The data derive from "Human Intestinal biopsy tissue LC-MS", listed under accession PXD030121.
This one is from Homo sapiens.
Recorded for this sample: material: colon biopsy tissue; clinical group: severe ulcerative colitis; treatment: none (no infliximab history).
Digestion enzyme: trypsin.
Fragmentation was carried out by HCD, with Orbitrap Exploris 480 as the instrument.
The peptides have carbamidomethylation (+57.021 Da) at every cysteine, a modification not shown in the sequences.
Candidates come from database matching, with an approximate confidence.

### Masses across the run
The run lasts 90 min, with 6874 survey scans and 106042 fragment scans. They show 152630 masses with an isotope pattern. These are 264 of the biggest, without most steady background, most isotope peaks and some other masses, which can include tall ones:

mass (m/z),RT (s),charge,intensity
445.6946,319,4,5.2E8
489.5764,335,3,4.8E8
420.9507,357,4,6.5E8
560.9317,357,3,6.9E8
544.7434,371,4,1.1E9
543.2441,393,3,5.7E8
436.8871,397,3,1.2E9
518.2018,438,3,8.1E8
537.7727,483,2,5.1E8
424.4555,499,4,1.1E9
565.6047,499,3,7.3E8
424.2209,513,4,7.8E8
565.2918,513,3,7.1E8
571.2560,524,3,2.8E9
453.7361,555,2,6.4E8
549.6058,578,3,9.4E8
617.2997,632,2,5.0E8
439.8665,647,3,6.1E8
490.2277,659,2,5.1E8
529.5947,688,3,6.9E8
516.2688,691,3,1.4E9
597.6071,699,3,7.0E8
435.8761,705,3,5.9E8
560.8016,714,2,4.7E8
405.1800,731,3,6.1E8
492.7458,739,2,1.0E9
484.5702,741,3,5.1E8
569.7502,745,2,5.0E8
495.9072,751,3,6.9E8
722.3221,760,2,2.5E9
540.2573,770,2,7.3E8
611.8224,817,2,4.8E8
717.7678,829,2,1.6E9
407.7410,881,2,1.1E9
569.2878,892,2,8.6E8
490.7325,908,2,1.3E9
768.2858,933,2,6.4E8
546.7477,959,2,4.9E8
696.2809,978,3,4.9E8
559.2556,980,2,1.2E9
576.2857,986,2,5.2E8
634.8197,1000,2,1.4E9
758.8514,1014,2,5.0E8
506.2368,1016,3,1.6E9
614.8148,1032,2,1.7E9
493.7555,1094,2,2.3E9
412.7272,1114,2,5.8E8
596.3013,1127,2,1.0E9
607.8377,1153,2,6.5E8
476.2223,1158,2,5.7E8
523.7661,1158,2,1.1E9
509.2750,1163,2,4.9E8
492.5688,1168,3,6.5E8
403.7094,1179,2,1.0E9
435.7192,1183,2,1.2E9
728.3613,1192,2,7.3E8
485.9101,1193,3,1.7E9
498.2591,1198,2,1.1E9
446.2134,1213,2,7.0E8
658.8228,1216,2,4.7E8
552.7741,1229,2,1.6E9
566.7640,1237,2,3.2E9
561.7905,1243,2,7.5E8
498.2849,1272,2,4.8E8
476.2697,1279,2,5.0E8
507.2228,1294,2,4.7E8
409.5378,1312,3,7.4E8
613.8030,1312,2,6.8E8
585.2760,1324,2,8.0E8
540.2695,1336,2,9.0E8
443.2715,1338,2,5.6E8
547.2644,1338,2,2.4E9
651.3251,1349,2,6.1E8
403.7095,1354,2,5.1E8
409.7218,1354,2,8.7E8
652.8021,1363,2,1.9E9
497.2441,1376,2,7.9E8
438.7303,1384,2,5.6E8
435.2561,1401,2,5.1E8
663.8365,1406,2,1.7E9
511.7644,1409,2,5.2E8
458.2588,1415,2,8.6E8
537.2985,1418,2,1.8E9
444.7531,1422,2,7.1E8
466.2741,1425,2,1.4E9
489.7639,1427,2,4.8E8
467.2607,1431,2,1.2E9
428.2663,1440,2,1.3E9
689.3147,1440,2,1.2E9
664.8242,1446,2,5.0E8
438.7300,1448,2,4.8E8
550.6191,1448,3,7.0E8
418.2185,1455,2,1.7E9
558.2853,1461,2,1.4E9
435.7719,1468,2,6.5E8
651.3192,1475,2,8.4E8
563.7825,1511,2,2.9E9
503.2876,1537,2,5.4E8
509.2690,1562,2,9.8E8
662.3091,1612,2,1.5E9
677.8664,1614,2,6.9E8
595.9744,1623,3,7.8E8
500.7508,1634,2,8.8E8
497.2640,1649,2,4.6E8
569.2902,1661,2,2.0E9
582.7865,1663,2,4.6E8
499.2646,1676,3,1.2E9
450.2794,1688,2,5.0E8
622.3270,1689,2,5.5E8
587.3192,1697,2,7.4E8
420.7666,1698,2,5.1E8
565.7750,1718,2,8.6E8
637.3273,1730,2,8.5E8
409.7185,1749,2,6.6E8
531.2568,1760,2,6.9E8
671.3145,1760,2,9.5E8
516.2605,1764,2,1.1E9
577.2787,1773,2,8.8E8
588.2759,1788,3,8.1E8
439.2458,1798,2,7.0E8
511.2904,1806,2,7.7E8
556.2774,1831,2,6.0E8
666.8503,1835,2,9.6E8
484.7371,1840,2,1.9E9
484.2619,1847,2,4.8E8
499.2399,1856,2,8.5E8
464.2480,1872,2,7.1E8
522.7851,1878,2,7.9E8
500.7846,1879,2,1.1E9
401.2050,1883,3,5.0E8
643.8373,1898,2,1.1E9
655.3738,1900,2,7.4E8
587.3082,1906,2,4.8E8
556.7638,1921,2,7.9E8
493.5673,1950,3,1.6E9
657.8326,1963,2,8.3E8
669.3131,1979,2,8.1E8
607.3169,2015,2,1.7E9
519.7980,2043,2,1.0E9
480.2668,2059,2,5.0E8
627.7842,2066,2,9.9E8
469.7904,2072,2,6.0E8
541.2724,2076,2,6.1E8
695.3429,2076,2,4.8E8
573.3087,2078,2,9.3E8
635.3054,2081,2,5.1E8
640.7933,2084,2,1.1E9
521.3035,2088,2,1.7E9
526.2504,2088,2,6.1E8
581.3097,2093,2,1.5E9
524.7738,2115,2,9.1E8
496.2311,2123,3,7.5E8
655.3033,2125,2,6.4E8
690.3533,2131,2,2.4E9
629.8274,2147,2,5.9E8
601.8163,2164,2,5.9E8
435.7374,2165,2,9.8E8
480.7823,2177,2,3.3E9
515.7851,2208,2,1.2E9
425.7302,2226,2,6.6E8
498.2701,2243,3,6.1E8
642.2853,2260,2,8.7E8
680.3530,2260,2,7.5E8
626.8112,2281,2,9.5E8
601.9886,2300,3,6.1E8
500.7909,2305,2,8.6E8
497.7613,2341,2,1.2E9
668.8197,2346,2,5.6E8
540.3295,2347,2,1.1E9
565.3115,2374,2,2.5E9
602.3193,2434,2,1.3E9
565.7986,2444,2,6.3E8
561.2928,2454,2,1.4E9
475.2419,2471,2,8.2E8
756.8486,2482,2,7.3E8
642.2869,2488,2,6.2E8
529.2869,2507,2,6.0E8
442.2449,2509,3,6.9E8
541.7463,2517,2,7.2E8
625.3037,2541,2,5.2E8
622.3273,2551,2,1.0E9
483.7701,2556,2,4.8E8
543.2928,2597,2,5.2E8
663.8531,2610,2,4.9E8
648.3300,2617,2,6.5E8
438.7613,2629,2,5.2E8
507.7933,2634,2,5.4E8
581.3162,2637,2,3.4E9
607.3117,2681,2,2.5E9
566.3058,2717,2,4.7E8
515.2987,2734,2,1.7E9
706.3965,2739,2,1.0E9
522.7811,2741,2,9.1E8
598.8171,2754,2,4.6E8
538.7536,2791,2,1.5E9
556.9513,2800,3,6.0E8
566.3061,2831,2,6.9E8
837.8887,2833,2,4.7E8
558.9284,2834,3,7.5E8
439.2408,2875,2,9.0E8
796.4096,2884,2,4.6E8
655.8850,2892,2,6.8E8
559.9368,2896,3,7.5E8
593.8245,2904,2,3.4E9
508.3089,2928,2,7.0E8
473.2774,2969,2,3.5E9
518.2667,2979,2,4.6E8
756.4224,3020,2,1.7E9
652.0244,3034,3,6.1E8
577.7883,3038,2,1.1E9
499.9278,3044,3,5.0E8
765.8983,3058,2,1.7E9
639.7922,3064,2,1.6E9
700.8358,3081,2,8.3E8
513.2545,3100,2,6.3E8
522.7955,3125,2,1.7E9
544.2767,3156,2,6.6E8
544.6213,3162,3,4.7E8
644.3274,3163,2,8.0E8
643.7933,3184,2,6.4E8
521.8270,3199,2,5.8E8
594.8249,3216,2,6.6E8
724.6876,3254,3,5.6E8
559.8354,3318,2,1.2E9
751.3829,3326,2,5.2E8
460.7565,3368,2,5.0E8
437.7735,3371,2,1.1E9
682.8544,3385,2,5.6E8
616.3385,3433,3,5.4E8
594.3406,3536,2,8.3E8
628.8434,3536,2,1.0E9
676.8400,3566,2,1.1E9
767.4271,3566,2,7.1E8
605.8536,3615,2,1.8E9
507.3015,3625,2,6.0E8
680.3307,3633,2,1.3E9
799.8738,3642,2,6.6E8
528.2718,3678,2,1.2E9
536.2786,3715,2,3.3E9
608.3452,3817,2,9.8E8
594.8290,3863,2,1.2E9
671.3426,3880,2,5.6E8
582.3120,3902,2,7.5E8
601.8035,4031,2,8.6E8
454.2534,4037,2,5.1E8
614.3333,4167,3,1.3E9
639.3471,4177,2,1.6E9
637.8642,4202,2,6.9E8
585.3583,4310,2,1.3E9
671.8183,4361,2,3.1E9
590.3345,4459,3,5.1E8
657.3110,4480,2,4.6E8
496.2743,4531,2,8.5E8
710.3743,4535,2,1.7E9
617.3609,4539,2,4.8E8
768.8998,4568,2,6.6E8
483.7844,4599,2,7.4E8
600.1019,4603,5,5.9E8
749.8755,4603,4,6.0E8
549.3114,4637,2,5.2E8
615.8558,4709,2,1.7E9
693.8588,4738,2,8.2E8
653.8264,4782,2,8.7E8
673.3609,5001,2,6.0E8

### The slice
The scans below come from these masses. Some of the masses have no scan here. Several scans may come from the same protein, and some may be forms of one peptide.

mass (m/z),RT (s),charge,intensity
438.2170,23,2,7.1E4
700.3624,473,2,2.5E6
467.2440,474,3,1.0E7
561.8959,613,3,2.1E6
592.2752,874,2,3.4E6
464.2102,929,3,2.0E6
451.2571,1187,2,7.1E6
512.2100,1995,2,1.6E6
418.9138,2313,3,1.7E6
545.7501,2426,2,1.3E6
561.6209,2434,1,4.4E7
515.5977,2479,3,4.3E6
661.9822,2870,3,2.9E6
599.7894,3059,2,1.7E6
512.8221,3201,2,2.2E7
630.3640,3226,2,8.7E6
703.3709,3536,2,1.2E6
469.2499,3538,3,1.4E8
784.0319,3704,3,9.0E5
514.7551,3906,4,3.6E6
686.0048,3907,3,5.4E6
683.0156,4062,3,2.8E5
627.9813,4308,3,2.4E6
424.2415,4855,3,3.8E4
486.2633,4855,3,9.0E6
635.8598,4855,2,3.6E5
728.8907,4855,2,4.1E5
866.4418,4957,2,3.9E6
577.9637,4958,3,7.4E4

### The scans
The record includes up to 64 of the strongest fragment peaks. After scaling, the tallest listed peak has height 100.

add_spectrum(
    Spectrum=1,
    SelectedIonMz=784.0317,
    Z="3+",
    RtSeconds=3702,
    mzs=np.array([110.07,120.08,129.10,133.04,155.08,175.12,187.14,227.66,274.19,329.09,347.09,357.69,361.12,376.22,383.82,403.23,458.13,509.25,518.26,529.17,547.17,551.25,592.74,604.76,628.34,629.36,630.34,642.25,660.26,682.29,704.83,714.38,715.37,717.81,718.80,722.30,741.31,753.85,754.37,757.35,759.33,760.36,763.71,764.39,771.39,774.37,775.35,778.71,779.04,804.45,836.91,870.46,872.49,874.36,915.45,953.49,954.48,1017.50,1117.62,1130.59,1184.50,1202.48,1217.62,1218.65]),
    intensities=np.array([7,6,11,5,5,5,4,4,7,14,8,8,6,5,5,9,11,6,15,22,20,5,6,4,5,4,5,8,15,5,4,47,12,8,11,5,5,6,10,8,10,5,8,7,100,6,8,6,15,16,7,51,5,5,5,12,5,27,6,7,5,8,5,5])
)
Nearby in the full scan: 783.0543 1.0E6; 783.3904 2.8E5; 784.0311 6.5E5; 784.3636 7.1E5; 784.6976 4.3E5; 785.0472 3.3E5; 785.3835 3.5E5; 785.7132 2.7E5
First choice: EGCEAIVDTGTSLM(ox)VGPVDEVR (near certain)
Labelled peaks: Imm-C(cam) = 133.04, internal GP = 155.08, y1 = 175.12, y2 = 274.19, b3-H2O = 329.09, y6^2 = 357.69, internal CEA = 361.12, y3 = 403.23, b4-H2O = 458.13, y9^2 = 509.25, y4 = 518.26, b5-H2O = 529.17, b5 = 547.17, b6-H2O = 642.25, b6 = 660.26, y6 = 714.38, b7-H2O = 741.31, y7-NH3 = 754.37, b7 = 759.33, y7 = 771.39, y16-H2O^2 = 836.91, y8 = 870.46, b8 = 874.36, y9 = 1017.50, y10 = 1130.59, b12-H2O = 1202.48, y11 = 1217.62

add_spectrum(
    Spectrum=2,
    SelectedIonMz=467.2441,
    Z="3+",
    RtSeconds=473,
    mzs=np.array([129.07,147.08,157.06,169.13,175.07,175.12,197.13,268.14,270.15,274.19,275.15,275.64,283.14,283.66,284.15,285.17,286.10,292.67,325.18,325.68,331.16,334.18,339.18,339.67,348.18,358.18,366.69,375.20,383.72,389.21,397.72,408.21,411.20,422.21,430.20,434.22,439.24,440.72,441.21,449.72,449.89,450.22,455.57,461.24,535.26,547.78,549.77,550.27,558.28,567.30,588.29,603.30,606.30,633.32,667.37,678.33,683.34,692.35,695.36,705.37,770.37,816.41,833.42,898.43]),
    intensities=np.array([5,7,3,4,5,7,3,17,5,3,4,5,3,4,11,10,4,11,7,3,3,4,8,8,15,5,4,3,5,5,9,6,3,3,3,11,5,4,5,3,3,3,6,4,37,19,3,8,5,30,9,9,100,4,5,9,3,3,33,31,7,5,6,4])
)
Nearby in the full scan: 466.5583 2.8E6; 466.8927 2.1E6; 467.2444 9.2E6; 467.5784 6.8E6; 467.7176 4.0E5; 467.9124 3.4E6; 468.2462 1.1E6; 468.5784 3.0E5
First choice: QRPGQQVATCVR (near certain)
Labelled peaks: y1 = 175.12, y4^2 = 268.14, y2 = 274.19, b5-H2O^2 = 275.15, b5-NH3^2 = 275.64, internal PGQ = 283.14, b5^2 = 284.15, b2 = 285.17, b6-H2O^2 = 339.18, b6-NH3^2 = 339.67, b6^2 = 348.18, b7-NH3^2 = 389.21, b7^2 = 397.72, y7-H2O^2 = 408.21, internal PGQQ = 411.20, b4-NH3 = 422.21, y3 = 434.22, b4 = 439.24, precursor-H2O^3 = 461.24, y4 = 535.26, y10-NH3^2 = 549.77, b5-NH3 = 550.27, y10^2 = 558.28, b5 = 567.30, y5-H2O = 588.29, y5 = 606.30, b6-NH3 = 678.33, b6 = 695.36, y6 = 705.37, y7-NH3 = 816.41, y7 = 833.42

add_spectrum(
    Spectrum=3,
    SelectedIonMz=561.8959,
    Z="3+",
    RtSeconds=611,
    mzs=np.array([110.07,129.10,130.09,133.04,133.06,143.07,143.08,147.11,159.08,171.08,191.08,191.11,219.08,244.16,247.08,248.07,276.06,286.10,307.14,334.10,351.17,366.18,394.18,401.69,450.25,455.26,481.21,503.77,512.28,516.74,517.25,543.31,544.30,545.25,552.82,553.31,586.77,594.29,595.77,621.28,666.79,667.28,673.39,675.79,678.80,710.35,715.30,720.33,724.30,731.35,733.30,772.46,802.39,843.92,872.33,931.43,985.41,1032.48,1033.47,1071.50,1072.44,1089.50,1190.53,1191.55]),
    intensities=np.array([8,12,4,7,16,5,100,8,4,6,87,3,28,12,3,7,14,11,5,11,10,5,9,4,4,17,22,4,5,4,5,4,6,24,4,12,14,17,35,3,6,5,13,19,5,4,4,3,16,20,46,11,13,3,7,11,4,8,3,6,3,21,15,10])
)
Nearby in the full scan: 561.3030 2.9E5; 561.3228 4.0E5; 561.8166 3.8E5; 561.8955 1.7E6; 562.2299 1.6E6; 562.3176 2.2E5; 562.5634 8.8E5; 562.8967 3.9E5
First choice: SMDCTGTEAHISSCK (near certain)
Labelled peaks: Imm-H = 110.07, y1-H2O = 129.10, y1-NH3 = 130.09, Imm-C(cam) = 133.04, y1 = 147.11, internal TG = 159.08, a2 = 191.08, b2 = 219.08, internal MD = 247.08, internal SC = 248.07, internal DC = 276.06, y2 = 307.14, b3 = 334.10, y6^2 = 366.18, y3 = 394.18, y7^2 = 401.69, y4 = 481.21, y9^2 = 516.74, y9^2 M+1 = 517.25, y10^2 = 545.25, y11-H2O^2 = 586.77, y5 = 594.29, y11^2 = 595.77, y12-H2O^2 = 666.79, y12-NH3^2 = 667.28, y12^2 = 675.79, y13-H2O^2 = 724.30, y6 = 731.35, y13^2 = 733.30, y7 = 802.39, y8 = 931.43, y9 = 1032.48, y10-H2O = 1071.50, y10 = 1089.50, y11 = 1190.53

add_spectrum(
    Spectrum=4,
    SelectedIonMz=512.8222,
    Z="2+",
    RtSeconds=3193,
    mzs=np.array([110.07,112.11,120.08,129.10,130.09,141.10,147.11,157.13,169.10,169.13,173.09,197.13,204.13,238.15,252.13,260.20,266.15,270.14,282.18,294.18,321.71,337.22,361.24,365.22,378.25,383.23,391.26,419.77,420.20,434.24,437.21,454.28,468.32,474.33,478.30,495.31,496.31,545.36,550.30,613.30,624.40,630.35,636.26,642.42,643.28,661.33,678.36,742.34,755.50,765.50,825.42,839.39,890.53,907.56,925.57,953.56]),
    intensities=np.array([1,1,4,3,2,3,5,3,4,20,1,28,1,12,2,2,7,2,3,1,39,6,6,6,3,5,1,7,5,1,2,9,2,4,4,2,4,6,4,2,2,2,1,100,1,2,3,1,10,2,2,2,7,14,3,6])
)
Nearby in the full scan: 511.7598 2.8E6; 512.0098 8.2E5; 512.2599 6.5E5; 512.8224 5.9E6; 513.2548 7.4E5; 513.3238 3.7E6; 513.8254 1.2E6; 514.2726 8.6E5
First choice: VST(-h2o)LPAITLK (likely); VS(-h2o)TLPAITLK (long shot)
Labelled peaks (top candidate): y1-H2O = 129.10, y1-NH3 = 130.09, y1 = 147.11, b2-H2O = 169.10, internal T(-h2o)L-CO = 169.13, internal T(-h2o)L = 197.13, b3-H2O = 252.13, y2 = 260.20, b3 = 270.14, internal LPA = 282.18, internal T(-h2o)LP = 294.18, y6^2 = 321.71, y3 = 361.24, b4-H2O = 365.22, y7^2 = 378.25, b4 = 383.23, y8^2 = 419.77, y9-H2O^2 = 454.28, y4 = 474.33, internal PAITL = 496.31, y5 = 545.36, y6-H2O = 624.40, y6 = 642.42, y7 = 755.50, y9-H2O = 907.56, y9 = 925.57

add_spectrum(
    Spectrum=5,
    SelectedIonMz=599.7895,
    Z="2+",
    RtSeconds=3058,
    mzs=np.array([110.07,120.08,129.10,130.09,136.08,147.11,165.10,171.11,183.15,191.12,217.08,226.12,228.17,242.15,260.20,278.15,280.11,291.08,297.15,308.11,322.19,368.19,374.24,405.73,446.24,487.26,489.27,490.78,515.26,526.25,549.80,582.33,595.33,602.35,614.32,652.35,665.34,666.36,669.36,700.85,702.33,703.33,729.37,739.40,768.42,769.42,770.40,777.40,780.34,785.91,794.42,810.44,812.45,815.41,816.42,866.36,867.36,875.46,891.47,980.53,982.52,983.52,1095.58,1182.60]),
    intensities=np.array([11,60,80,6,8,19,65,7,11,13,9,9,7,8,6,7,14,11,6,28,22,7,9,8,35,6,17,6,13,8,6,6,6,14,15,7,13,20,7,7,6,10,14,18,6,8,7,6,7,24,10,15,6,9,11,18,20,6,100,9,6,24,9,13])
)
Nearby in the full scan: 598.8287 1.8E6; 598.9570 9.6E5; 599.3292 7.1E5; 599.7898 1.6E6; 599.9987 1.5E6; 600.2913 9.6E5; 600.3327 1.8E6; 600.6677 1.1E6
First choice: FCPQAAFVMK (near certain)
Labelled peaks: Imm-F = 120.08, y1-H2O = 129.10, y1-NH3 = 130.09, y1 = 147.11, y2 = 278.15, a2 = 280.11, internal PQA = 297.15, b2 = 308.11, internal PQAA = 368.19, y8^2 = 446.24, internal PQAAF = 515.26, y9^2 = 526.25, y5 = 595.33, internal PQAAFV = 614.32, y6 = 666.36, y7-NH3 = 777.40, y7 = 794.42, y8 = 891.47

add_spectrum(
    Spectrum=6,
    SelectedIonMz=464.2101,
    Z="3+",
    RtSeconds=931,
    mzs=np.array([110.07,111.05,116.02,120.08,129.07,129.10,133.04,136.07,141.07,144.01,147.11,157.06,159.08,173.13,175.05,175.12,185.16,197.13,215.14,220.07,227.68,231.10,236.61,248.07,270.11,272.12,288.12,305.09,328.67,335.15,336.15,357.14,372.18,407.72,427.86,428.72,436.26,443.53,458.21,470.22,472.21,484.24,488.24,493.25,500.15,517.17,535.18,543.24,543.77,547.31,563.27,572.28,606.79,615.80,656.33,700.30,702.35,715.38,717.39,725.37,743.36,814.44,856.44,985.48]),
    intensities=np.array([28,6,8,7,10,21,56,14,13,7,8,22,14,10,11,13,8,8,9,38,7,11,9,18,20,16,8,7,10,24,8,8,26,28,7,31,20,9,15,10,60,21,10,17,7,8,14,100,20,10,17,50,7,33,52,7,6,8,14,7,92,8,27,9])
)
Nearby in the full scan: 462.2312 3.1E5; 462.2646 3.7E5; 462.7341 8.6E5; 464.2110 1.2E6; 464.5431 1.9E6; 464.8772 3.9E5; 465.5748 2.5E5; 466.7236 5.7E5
First choice: CSGTELSLAHCR (near certain)
Labelled peaks: Imm-H = 110.07, a1 = 133.04, internal GT-H2O = 141.07, internal GT = 159.08, y1 = 175.12, a2 = 220.07, internal TE = 231.10, y3^2 = 236.61, b2 = 248.07, internal GTE-H2O = 270.11, y4^2 = 272.12, internal GTE = 288.12, b3 = 305.09, y5^2 = 328.67, y2 = 335.15, y6^2 = 372.18, y7^2 = 428.72, precursor-H2O^3 = 458.21, y3 = 472.21, y8-H2O^2 = 484.24, y8^2 = 493.25, b5-H2O = 517.17, b5 = 535.18, y4 = 543.24, y9^2 = 543.77, y10-H2O^2 = 563.27, y10^2 = 572.28, y11-H2O^2 = 606.79, y11^2 = 615.80, y5 = 656.33, y6 = 743.36, y7 = 856.44, y8 = 985.48

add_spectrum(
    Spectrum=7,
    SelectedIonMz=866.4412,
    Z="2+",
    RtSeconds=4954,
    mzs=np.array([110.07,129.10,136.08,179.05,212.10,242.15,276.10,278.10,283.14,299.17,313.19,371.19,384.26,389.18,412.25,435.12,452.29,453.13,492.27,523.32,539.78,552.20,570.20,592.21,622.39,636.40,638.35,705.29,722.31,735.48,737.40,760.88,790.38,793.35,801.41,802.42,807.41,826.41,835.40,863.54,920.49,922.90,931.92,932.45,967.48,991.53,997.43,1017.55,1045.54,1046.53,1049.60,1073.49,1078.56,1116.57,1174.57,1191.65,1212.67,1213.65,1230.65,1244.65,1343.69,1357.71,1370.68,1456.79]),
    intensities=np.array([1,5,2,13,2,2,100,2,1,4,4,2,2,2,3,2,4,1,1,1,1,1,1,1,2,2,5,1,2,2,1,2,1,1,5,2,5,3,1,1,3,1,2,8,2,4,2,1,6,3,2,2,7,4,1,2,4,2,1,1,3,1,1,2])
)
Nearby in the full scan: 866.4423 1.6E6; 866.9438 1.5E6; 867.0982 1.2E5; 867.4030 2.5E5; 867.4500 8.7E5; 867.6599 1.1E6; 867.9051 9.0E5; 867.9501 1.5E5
First choice: AIGAVPLIQGEYMIPC (near certain)
Labelled peaks: Imm-Y = 136.08, y1 = 179.05, b3 = 242.15, y2 = 276.10, internal IQG = 299.17, b4 = 313.19, a5 = 384.26, y3 = 389.18, b5 = 412.25, internal PLIQ = 452.29, b7 = 622.39, internal PLIQGE = 638.35, b8 = 735.48, b9 = 863.54, b11 = 1049.60, b12 = 1212.67, b13 = 1343.69, b14 = 1456.79

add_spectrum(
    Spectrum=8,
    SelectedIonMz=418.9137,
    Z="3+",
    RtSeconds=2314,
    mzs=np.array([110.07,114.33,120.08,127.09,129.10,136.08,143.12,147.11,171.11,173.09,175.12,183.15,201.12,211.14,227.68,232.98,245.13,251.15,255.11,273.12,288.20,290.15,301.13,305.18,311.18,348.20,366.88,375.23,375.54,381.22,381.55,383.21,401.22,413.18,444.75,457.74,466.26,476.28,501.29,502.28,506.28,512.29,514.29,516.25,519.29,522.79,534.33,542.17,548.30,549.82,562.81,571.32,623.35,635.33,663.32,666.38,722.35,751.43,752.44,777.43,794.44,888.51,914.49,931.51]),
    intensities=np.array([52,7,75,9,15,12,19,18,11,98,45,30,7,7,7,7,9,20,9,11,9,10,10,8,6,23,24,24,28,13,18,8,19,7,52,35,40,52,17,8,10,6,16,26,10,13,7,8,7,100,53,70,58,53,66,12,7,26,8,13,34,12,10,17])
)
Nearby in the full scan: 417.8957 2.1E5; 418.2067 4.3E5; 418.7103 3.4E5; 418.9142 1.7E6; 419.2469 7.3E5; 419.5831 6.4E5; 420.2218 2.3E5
First choice: IPLHK(carb)FTSIR (very likely)
Labelled peaks: Imm-H = 110.07, Imm-F = 120.08, y1 = 175.12, a2 = 183.15, internal SI = 201.12, b2 = 211.14, internal LH = 251.15, y2 = 288.20, y7^3 = 311.18, internal PLH = 348.20, y3 = 375.23, b6-H2O^2 = 381.22, y7-NH3^2 = 457.74, y7^2 = 466.26, y4 = 476.28, y8-NH3^2 = 514.29, y8^2 = 522.79, y9-NH3^2 = 562.81, y9^2 = 571.32, y5 = 623.35, y6-NH3 = 777.43, y6 = 794.44, y7-NH3 = 914.49, y7 = 931.51

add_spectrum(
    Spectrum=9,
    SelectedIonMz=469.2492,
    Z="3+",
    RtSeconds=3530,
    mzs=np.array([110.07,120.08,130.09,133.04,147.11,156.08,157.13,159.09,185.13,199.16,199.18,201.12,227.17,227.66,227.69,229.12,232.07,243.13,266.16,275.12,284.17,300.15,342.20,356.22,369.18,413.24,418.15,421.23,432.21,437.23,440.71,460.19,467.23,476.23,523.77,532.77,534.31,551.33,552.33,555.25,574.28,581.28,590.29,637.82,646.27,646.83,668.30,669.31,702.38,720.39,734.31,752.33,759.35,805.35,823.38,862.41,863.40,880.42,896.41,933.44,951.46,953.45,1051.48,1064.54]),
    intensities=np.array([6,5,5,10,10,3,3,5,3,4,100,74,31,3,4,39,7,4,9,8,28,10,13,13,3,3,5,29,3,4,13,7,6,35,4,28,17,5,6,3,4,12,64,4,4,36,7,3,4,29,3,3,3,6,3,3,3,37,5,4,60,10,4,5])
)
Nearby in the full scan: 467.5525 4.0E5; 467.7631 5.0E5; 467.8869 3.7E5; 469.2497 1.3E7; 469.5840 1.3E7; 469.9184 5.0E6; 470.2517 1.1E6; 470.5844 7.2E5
First choice: LLDIACWIHHK (near certain)
Labelled peaks: Imm-H = 110.07, y1-NH3 = 130.09, Imm-C(cam) = 133.04, y1 = 147.11, internal IA-CO = 157.13, Imm-W = 159.09, internal IA = 185.13, a2 = 199.18, internal LD-CO = 201.12, b2 = 227.17, internal LD = 229.12, internal AC = 232.07, y2-H2O = 266.16, internal HH = 275.12, y2 = 284.17, internal DIA = 300.15, b3 = 342.20, internal LDIA = 413.24, internal ACW = 418.15, y3 = 421.23, y6-NH3^2 = 432.21, y6^2 = 440.71, y7^2 = 476.23, y8^2 = 532.77, y4 = 534.31, y9-H2O^2 = 581.28, y9^2 = 590.29, y10-H2O^2 = 637.82, y10^2 = 646.83, y5 = 720.39, y6 = 880.42, y7 = 951.46, y8 = 1064.54

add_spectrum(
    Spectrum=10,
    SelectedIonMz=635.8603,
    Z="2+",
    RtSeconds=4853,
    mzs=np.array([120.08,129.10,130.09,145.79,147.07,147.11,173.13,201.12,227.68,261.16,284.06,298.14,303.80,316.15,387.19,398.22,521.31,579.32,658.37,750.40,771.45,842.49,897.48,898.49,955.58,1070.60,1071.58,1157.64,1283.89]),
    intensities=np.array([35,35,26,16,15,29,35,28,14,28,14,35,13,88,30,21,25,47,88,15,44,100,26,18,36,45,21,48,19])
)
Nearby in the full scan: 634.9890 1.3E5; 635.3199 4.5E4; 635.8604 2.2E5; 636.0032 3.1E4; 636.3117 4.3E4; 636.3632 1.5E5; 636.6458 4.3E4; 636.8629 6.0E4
First choice: LSDLALHFLNK (near certain)
Labelled peaks: Imm-F = 120.08, y1-H2O = 129.10, y1-NH3 = 130.09, y1 = 147.11, a2 = 173.13, b2 = 201.12, y2 = 261.16, b3-H2O = 298.14, b3 = 316.15, internal SDLA = 387.19, internal LHF = 398.22, y4 = 521.31, y10^2 = 579.32, y5 = 658.37, y6 = 771.45, y7 = 842.49, b8 = 897.48, y8 = 955.58, y9 = 1070.60, y10 = 1157.64

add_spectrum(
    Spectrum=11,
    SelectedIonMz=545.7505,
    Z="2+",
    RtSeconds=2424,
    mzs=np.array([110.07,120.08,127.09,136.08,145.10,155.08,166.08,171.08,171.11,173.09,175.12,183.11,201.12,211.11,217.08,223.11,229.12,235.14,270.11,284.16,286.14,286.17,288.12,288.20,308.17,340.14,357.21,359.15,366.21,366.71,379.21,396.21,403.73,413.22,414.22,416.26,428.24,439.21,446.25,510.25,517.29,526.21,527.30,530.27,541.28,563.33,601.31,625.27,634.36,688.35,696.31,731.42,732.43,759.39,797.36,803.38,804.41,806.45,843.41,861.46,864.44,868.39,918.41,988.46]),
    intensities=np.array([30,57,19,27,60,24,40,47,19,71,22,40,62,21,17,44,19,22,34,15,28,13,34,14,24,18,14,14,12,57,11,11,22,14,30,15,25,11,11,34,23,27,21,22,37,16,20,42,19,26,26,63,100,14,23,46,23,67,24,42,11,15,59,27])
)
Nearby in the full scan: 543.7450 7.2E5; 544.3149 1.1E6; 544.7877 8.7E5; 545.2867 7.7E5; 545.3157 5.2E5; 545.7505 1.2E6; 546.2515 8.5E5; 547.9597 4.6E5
First choice: ATDAMAHVAGF (near certain)
Labelled peaks: Imm-H = 110.07, Imm-F = 120.08, a2 = 145.10, b2-H2O = 155.08, y1 = 166.08, b2 = 173.09, y2 = 223.11, b3-H2O = 270.11, b3 = 288.12, internal AHV = 308.17, internal MAH = 340.14, b4 = 359.15, internal AHVA = 379.21, internal MAHV = 439.21, y5 = 530.27, y6 = 601.31, b8 = 797.36, y8 = 803.38, b9 = 868.39, y9 = 918.41

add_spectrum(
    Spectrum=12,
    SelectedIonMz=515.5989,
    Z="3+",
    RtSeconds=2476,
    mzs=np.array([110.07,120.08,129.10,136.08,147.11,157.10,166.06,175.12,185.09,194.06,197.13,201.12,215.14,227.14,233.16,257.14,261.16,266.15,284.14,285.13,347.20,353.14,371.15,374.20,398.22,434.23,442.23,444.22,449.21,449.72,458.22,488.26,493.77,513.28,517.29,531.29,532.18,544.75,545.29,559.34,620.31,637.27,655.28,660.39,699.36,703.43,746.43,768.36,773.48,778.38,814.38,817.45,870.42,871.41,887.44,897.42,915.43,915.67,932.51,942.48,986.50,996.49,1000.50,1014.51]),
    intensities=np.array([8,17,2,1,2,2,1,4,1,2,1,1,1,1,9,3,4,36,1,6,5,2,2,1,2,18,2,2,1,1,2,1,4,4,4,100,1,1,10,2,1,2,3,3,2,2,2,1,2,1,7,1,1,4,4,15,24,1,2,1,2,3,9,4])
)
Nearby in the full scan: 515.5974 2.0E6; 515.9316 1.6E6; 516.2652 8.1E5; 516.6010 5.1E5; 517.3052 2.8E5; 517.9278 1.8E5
First choice: FLFHPGDTVPSTAR (near certain)
Labelled peaks: Imm-H = 110.07, Imm-F = 120.08, internal PS-CO = 157.10, y1 = 175.12, internal PS = 185.09, internal VP = 197.13, internal TV = 201.12, a2 = 233.16, y5-H2O^2 = 257.14, b2 = 261.16, y5^2 = 266.15, internal FH = 285.13, y3 = 347.20, internal PGDT = 371.15, internal LFH = 398.22, y4 = 434.23, b8-H2O^2 = 449.21, b8-H2O^2 M+1 = 449.72, b8^2 = 458.22, y5-H2O = 513.28, a4 = 517.29, y5 = 531.29, b4 = 545.29, b6 = 699.36, b7 = 814.38, a8 = 887.44, b8-H2O = 897.42, b8 = 915.43, a9 = 986.50, b9-H2O = 996.49, y10 = 1000.50, b9 = 1014.51

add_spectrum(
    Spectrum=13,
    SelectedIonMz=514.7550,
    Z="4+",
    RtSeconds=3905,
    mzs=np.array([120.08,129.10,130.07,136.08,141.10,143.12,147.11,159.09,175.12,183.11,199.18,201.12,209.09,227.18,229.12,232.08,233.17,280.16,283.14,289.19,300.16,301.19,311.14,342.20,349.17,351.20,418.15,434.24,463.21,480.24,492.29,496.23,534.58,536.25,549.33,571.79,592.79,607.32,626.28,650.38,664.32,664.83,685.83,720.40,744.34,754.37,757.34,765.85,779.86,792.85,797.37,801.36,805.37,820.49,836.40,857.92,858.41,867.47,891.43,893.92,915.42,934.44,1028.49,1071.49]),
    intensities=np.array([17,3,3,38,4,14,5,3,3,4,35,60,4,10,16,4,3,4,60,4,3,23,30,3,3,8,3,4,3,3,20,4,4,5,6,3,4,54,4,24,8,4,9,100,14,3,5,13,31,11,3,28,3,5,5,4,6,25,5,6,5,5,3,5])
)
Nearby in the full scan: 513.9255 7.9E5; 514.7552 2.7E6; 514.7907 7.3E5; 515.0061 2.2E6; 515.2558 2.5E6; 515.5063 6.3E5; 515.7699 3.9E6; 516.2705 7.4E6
Compared with scan 9, this peptide measures about 650.27 Da heavier. Recurring here: scan 9's b2, b3 and y1. Moved by the same mass, divided by the ion's charge: scan 9's y2 to 934.44 (y7 here), y3 to 1071.49 (y8 here), y6^2 to 765.85 (y11^2 here), y7^2 to 801.36 (y12^2 here), y8^2 to 857.92 (y13^2 here).
First choice: LLDIACWIHHK(carb)YNSDK (likely)
Labelled peaks: y1-H2O = 129.10, Imm-Y = 136.08, y1 = 147.11, Imm-W = 159.09, a2 = 199.18, b2 = 227.18, internal DIA = 300.16, b3 = 342.20, y3 = 349.17, internal ACW = 418.15, y4 = 463.21, y12^3 = 534.58, y8^2 = 536.25, y9^2 = 592.79, y5 = 626.28, y10^2 = 685.83, y11-NH3^2 = 757.34, y11^2 = 765.85, y12-NH3^2 = 792.85, y6 = 797.37, y12^2 = 801.36, y13^2 = 857.92, y14^2 = 915.42, y7 = 934.44, y8 = 1071.49

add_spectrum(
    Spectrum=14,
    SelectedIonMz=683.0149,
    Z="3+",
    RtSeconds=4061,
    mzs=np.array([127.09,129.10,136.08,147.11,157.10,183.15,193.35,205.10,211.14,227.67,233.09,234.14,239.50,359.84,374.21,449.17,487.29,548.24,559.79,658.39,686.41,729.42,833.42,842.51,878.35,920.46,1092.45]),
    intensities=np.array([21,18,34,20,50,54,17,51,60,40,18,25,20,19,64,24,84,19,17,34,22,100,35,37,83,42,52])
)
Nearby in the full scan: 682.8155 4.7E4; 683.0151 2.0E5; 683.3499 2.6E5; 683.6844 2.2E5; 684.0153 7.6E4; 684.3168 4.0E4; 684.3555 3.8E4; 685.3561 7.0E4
First choice: TMSEVGGSVEDLIAK(carb)GPVSK (very likely)
Labelled peaks: y1-H2O = 129.10, y1 = 147.11, internal VG = 157.10, a2 = 205.10, b2 = 233.09, y2 = 234.14, b4 = 449.17, y5 = 487.29, b5 = 548.24, y6 = 658.39, y7 = 729.42, y8 = 842.51, b11 = 1092.45

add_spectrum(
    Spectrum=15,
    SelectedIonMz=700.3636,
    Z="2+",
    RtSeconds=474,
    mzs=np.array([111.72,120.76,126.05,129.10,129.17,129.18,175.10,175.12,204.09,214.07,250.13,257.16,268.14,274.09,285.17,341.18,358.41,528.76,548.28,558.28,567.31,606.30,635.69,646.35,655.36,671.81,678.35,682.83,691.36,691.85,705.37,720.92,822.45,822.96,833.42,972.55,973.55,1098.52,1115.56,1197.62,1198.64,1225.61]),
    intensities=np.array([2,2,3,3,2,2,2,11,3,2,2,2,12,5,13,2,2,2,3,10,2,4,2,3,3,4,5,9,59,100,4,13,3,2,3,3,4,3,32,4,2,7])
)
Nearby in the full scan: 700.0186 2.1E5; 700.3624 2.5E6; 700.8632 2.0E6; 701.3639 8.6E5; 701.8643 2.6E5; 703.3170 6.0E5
The same neutral mass as scan 2, at another charge and at about the same time. Recurring here: that scan's b2, b5, y1, y5, y6, y7 and y10^2.
First choice: QRPGQQVATCVR (very likely)
Labelled peaks: y1 = 175.12, y2-NH3 = 257.16, b2-NH3 = 268.14, b2 = 285.17, y10^2 = 558.28, b5 = 567.31, y5 = 606.30, precursor-H2O^2 = 691.36, precursor-NH3^2 = 691.85, y6 = 705.37, y7 = 833.42, y10-NH3 = 1098.52, y10 = 1115.56, a11 = 1197.62, b11 = 1225.61

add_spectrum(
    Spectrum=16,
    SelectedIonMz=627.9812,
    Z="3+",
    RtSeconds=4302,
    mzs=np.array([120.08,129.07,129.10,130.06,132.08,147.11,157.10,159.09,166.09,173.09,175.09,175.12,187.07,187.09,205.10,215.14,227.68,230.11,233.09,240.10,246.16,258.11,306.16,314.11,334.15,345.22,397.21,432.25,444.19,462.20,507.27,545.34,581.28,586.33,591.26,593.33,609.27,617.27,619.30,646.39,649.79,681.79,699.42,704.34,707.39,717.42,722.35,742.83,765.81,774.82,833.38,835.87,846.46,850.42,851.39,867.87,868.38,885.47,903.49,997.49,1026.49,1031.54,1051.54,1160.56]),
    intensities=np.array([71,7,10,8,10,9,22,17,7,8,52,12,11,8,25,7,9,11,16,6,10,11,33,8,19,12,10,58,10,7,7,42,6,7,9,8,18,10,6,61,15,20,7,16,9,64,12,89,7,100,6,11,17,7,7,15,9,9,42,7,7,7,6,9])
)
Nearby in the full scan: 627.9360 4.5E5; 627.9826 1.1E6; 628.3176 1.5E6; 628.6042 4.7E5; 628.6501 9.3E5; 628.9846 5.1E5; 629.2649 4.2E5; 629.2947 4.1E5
First choice: TMTQFLEQGEATLSVAR (near certain)
Labelled peaks: Imm-F = 120.08, internal AT = 173.09, y1 = 175.12, internal GE = 187.07, a2 = 205.10, internal TL = 215.14, internal TQ = 230.11, b2 = 233.09, internal EQ-H2O = 240.10, y2 = 246.16, internal EQ = 258.11, y3 = 345.22, y4 = 432.25, b4-H2O = 444.19, b4 = 462.20, y10-H2O^2 = 507.27, y5 = 545.34, a5 = 581.28, b5-H2O = 591.26, b5 = 609.27, y6 = 646.39, b6-H2O = 704.34, y7 = 717.42, b6 = 722.35, b7-H2O = 833.38, y8 = 846.46, b7 = 851.39, y9-H2O = 885.47, y9 = 903.49, y10 = 1031.54

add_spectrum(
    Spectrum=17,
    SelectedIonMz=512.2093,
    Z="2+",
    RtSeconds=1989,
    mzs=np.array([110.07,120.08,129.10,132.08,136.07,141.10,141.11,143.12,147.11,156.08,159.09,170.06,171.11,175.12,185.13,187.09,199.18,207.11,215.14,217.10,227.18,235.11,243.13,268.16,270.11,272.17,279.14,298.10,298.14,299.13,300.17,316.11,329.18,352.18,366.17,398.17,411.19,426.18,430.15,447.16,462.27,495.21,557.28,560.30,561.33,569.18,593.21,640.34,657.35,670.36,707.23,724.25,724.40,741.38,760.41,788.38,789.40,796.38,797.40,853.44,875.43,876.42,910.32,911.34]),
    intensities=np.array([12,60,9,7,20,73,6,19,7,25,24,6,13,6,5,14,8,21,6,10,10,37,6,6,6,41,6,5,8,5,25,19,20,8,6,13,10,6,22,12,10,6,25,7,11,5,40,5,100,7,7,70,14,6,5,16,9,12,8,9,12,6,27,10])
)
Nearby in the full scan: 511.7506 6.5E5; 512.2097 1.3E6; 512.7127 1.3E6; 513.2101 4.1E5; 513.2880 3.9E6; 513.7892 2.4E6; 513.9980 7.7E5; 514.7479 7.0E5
First choice: IWMYNCH (near certain)
Labelled peaks: Imm-H = 110.07, Imm-Y = 136.07, y1 = 156.08, Imm-W = 159.09, a2 = 272.17, y2-H2O = 298.10, b2 = 300.17, y2 = 316.11, y3 = 430.15, y6-NH3^2 = 447.16, internal MYNC = 569.18, y4 = 593.21, y5-NH3 = 707.23, y5 = 724.25, y6 = 910.32

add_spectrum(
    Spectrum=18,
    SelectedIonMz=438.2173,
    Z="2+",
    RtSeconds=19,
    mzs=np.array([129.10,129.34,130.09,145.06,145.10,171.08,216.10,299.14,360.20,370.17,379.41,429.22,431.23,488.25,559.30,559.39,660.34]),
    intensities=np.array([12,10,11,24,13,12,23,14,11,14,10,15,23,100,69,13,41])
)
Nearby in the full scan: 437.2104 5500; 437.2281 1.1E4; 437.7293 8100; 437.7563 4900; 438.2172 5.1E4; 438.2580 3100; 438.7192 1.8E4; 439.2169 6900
First choice: SGATAGAAGGR (near certain)
Labelled peaks: b2 = 145.06, b3 = 216.10, b4-H2O = 299.14, y4 = 360.20, b5-H2O = 370.17, precursor-H2O^2 = 429.22, y5 = 431.23, y6 = 488.25, y7 = 559.30, y8 = 660.34

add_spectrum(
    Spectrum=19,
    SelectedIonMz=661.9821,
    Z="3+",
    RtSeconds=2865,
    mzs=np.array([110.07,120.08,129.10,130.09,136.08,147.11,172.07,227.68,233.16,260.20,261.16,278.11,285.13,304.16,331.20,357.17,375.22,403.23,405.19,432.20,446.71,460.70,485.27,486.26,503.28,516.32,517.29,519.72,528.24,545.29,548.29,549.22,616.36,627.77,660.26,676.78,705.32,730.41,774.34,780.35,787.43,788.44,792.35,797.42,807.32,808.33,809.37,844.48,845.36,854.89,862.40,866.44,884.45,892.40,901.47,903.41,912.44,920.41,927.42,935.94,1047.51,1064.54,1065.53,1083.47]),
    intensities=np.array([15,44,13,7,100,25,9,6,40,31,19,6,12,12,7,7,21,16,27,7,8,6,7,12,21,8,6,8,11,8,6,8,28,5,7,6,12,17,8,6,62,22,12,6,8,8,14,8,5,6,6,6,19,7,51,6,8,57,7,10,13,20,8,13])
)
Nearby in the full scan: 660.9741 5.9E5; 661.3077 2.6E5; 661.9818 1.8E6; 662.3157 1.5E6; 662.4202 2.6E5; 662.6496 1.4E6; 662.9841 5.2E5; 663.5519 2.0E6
First choice: LFFHCSQYNGNLQDLK (near certain)
Labelled peaks: Imm-H = 110.07, Imm-F = 120.08, y1-H2O = 129.10, y1-NH3 = 130.09, Imm-Y = 136.08, y1 = 147.11, internal NG = 172.07, a2 = 233.16, y2 = 260.20, b2 = 261.16, internal YN = 278.11, internal FH = 285.13, y3 = 375.22, internal FFH = 432.20, b7^2 = 460.70, y4-H2O = 485.27, y4-NH3 = 486.26, y4 = 503.28, a4 = 517.29, b4 = 545.29, y5 = 616.36, b10^2 = 627.77, b5 = 705.32, y6 = 730.41, b6-H2O = 774.34, y13-NH3^2 = 780.35, y7 = 787.43, b6 = 792.35, y14^2 = 862.40, y8-NH3 = 884.45, y8 = 901.47, b7 = 920.41, y15-NH3^2 = 927.42, y15^2 = 935.94, y9-NH3 = 1047.51, y9 = 1064.54, b8 = 1083.47

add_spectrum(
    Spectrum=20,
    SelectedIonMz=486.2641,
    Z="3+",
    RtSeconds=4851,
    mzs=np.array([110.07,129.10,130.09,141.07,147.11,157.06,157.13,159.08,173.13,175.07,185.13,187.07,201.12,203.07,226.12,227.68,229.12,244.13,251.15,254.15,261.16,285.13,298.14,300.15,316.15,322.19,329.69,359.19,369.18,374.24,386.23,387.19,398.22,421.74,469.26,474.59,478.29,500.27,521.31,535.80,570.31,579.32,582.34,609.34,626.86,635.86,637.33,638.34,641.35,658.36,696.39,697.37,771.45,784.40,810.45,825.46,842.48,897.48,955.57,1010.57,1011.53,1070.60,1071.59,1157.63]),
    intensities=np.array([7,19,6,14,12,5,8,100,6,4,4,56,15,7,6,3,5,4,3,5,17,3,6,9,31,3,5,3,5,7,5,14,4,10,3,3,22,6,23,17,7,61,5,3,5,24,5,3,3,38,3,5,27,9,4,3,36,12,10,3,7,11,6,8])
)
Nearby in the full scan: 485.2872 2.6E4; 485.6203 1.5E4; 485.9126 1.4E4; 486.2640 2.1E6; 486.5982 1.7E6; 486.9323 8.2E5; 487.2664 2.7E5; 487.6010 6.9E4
Relative to scan 10, the neutral mass is about 186.06 Da heavier. The two peak together, so the shorter may have broken off the longer in the ion source. Recurring here: scan 10's y4, y5, y6, y7, y8, y9, y10 and y10^2. Moved by the same mass: scan 10's b2 to 387.19 (b4 here).
First choice: DALSDLALHFLNK (near certain)
Labelled peaks: Imm-H = 110.07, y1-H2O = 129.10, y1-NH3 = 130.09, y1 = 147.11, internal AL-CO = 157.13, a2 = 159.08, internal LS-CO = 173.13, internal SD-CO = 175.07, internal AL = 185.13, b2 = 187.07, internal LS = 201.12, internal SD = 203.07, internal DL = 229.12, y2-NH3 = 244.13, internal LH = 251.15, y2 = 261.16, internal HF = 285.13, internal LSD-H2O = 298.14, b3 = 300.15, internal LSD = 316.15, internal ALH = 322.19, y5^2 = 329.69, b4-H2O = 369.18, y3 = 374.24, y6^2 = 386.23, b4 = 387.19, internal LHF = 398.22, y7^2 = 421.74, internal ALHF = 469.26, y8^2 = 478.29, y4 = 521.31, y9^2 = 535.80, y10-H2O^2 = 570.31, y10^2 = 579.32, y11-H2O^2 = 626.86, y11^2 = 635.86, y5 = 658.36, y6 = 771.45, y7-NH3 = 825.46, y7 = 842.48, y8 = 955.57, y9 = 1070.60, y10 = 1157.63

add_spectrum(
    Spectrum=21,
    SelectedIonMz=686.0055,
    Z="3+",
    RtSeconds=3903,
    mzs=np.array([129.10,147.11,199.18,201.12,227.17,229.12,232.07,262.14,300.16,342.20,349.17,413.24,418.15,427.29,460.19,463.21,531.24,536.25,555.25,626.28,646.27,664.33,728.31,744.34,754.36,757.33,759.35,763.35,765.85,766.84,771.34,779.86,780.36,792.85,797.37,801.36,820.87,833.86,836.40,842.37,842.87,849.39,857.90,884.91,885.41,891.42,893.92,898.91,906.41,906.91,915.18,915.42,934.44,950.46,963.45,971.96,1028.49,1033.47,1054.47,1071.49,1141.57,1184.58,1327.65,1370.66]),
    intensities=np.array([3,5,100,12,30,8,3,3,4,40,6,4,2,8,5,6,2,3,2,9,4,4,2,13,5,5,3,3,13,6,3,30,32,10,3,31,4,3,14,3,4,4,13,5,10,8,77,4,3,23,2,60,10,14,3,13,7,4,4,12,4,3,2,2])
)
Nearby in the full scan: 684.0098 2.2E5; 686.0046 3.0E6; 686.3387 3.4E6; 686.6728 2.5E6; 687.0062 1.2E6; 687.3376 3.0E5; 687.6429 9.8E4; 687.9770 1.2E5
Compared with scan 9, this peptide measures about 650.27 Da heavier. Recurring here: that scan's b2, b3 and y1. Moved by the same mass, divided by the ion's charge: scan 9's y2 to 934.44 (y7 here), y3 to 1071.49 (y8 here), y4 to 1184.58 (y9 here), y5 to 1370.66 (y10 here), y6^2 to 765.85 (y11^2 here).
First choice: LLDIACWIHHK(carb)YNSDK (very likely)
Labelled peaks: y1-H2O = 129.10, y1 = 147.11, a2 = 199.18, internal LD-CO = 201.12, b2 = 227.17, internal LD = 229.12, internal AC = 232.07, y2 = 262.14, internal DIA = 300.16, b3 = 342.20, y3 = 349.17, internal LDIA = 413.24, internal ACW = 418.15, internal DIAC = 460.19, y4 = 463.21, internal IACW = 531.24, y8^2 = 536.25, y5 = 626.28, y11-NH3^2 = 757.33, y11^2 = 765.85, y12-NH3^2 = 792.85, y6 = 797.37, y12^2 = 801.36, y13-NH3^2 = 849.39, y13^2 = 857.90, y14-H2O^2 = 906.41, y14-NH3^2 = 906.91, y14^2 = 915.42, y7 = 934.44, y15-NH3^2 = 963.45, y15^2 = 971.96, y8-NH3 = 1054.47, y8 = 1071.49, y9 = 1184.58, y10 = 1370.66

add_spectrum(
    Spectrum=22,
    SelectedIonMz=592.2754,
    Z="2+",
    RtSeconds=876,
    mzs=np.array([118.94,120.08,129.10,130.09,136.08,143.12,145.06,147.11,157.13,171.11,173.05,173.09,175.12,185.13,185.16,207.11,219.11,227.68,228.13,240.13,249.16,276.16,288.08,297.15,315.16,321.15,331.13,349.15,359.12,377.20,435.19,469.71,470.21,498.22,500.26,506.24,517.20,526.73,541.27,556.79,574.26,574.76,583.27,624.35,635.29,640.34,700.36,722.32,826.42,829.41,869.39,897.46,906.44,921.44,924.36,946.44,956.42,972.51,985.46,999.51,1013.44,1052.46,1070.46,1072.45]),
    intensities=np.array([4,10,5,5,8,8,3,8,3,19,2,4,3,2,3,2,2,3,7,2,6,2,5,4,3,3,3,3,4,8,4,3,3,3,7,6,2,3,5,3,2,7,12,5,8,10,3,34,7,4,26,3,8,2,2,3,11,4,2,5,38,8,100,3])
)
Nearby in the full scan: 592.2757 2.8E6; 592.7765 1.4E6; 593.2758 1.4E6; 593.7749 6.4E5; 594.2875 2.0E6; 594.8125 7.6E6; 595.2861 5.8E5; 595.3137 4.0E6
First choice: IGGSFSEETEK (near certain)
Labelled peaks: Imm-F = 120.08, y1-H2O = 129.10, y1-NH3 = 130.09, a2 = 143.12, internal GS = 145.06, y1 = 147.11, b2 = 171.11, b3 = 228.13, y2 = 276.16, b4-H2O = 297.15, b4 = 315.16, internal GGSF = 349.15, y3 = 377.20, y7^2 = 435.19, y8-H2O^2 = 469.71, y8-H2O^2 M+1 = 470.21, y9-H2O^2 = 498.22, y4 = 506.24, y10-H2O^2 = 526.73, precursor-H2O^2 = 583.27, y5 = 635.29, y6 = 722.32, y7 = 869.39, y8 = 956.42, y9 = 1013.44, y10-H2O = 1052.46, y10 = 1070.46

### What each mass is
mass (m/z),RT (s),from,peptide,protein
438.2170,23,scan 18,SGATAGAAGGR,CCT4
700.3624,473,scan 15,QRPGQQVATCVR,CSDE1
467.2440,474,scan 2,QRPGQQVATCVR,CSDE1
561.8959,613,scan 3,SMDCTGTEAHISSCK,LOXL2
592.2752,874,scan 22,IGGSFSEETEK,LOXL2
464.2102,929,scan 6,CSGTELSLAHCR,LOXL2
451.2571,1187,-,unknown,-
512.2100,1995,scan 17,IWMYNCH,LOXL2
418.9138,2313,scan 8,IPLHK(carb)FTSIR,CTSD
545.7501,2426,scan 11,ATDAMAHVAGF,FAHD2A (or a close relative)
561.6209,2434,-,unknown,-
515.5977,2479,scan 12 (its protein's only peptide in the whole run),FLFHPGDTVPSTAR,TMEM176B (rests on one peptide)
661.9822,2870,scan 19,LFFHCSQYNGNLQDLK,CSDE1
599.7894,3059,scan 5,FCPQAAFVMK,B3GALT5
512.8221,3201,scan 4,VST(-h2o)LPAITLK (site uncertain),CTSD
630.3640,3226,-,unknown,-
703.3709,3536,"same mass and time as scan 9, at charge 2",LLDIACWIHHK,CTSD
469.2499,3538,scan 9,LLDIACWIHHK,CTSD
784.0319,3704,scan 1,EGCEAIVDTGTSLM(ox)VGPVDEVR,CTSD
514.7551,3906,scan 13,LLDIACWIHHK(carb)YNSDK (uncertain),"CTSD, if the peptide is right"
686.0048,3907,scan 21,LLDIACWIHHK(carb)YNSDK,CTSD
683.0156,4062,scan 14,TMSEVGGSVEDLIAK(carb)GPVSK,CTSD
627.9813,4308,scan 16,TMTQFLEQGEATLSVAR,FAHD2A (or a close relative)
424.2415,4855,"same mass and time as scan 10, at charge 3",LSDLALHFLNK,CCT4
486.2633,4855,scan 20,DALSDLALHFLNK,CCT4
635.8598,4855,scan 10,LSDLALHFLNK,CCT4
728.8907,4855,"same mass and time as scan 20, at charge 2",DALSDLALHFLNK,CCT4
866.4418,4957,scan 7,AIGAVPLIQGEYMIPC,CTSD
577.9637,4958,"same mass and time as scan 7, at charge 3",AIGAVPLIQGEYMIPC,CTSD

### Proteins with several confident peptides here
- Scans 1, 4, 7, 8, 9, 14 and 21: 7 peptides of Cathepsin D (CTSD, P07339). These scans cover residues 24-33, 35-54, 112-127, 288-309, 314-329 and 332-341 of its 412 residues. Scan 13 may belong here too.
- Scans 2, 15 and 19: 2 peptides of Cold shock domain-containing protein E1 (CSDE1, O75534). These scans cover residues 49-64 and 497-508 of its 798 residues.
- Scans 3, 6, 17 and 22: 4 peptides of Lysyl oxidase homolog 2 (LOXL2, Q9Y4K0). These scans cover residues 262-276, 511-522 and 741-758 of its 774 residues.
- Scans 10, 18 and 20: 3 peptides of T-complex protein 1 subunit delta (CCT4, P50991). These scans cover residues 9-19 and 307-319 of its 539 residues.
- Scans 11 and 16: 2 peptides of Oxaloacetate tautomerase FAHD2A, mitochondrial (FAHD2A, Q96GK7). These scans cover residues 65-81 and 175-185 of its 314 residues. Each could also come from a close relative.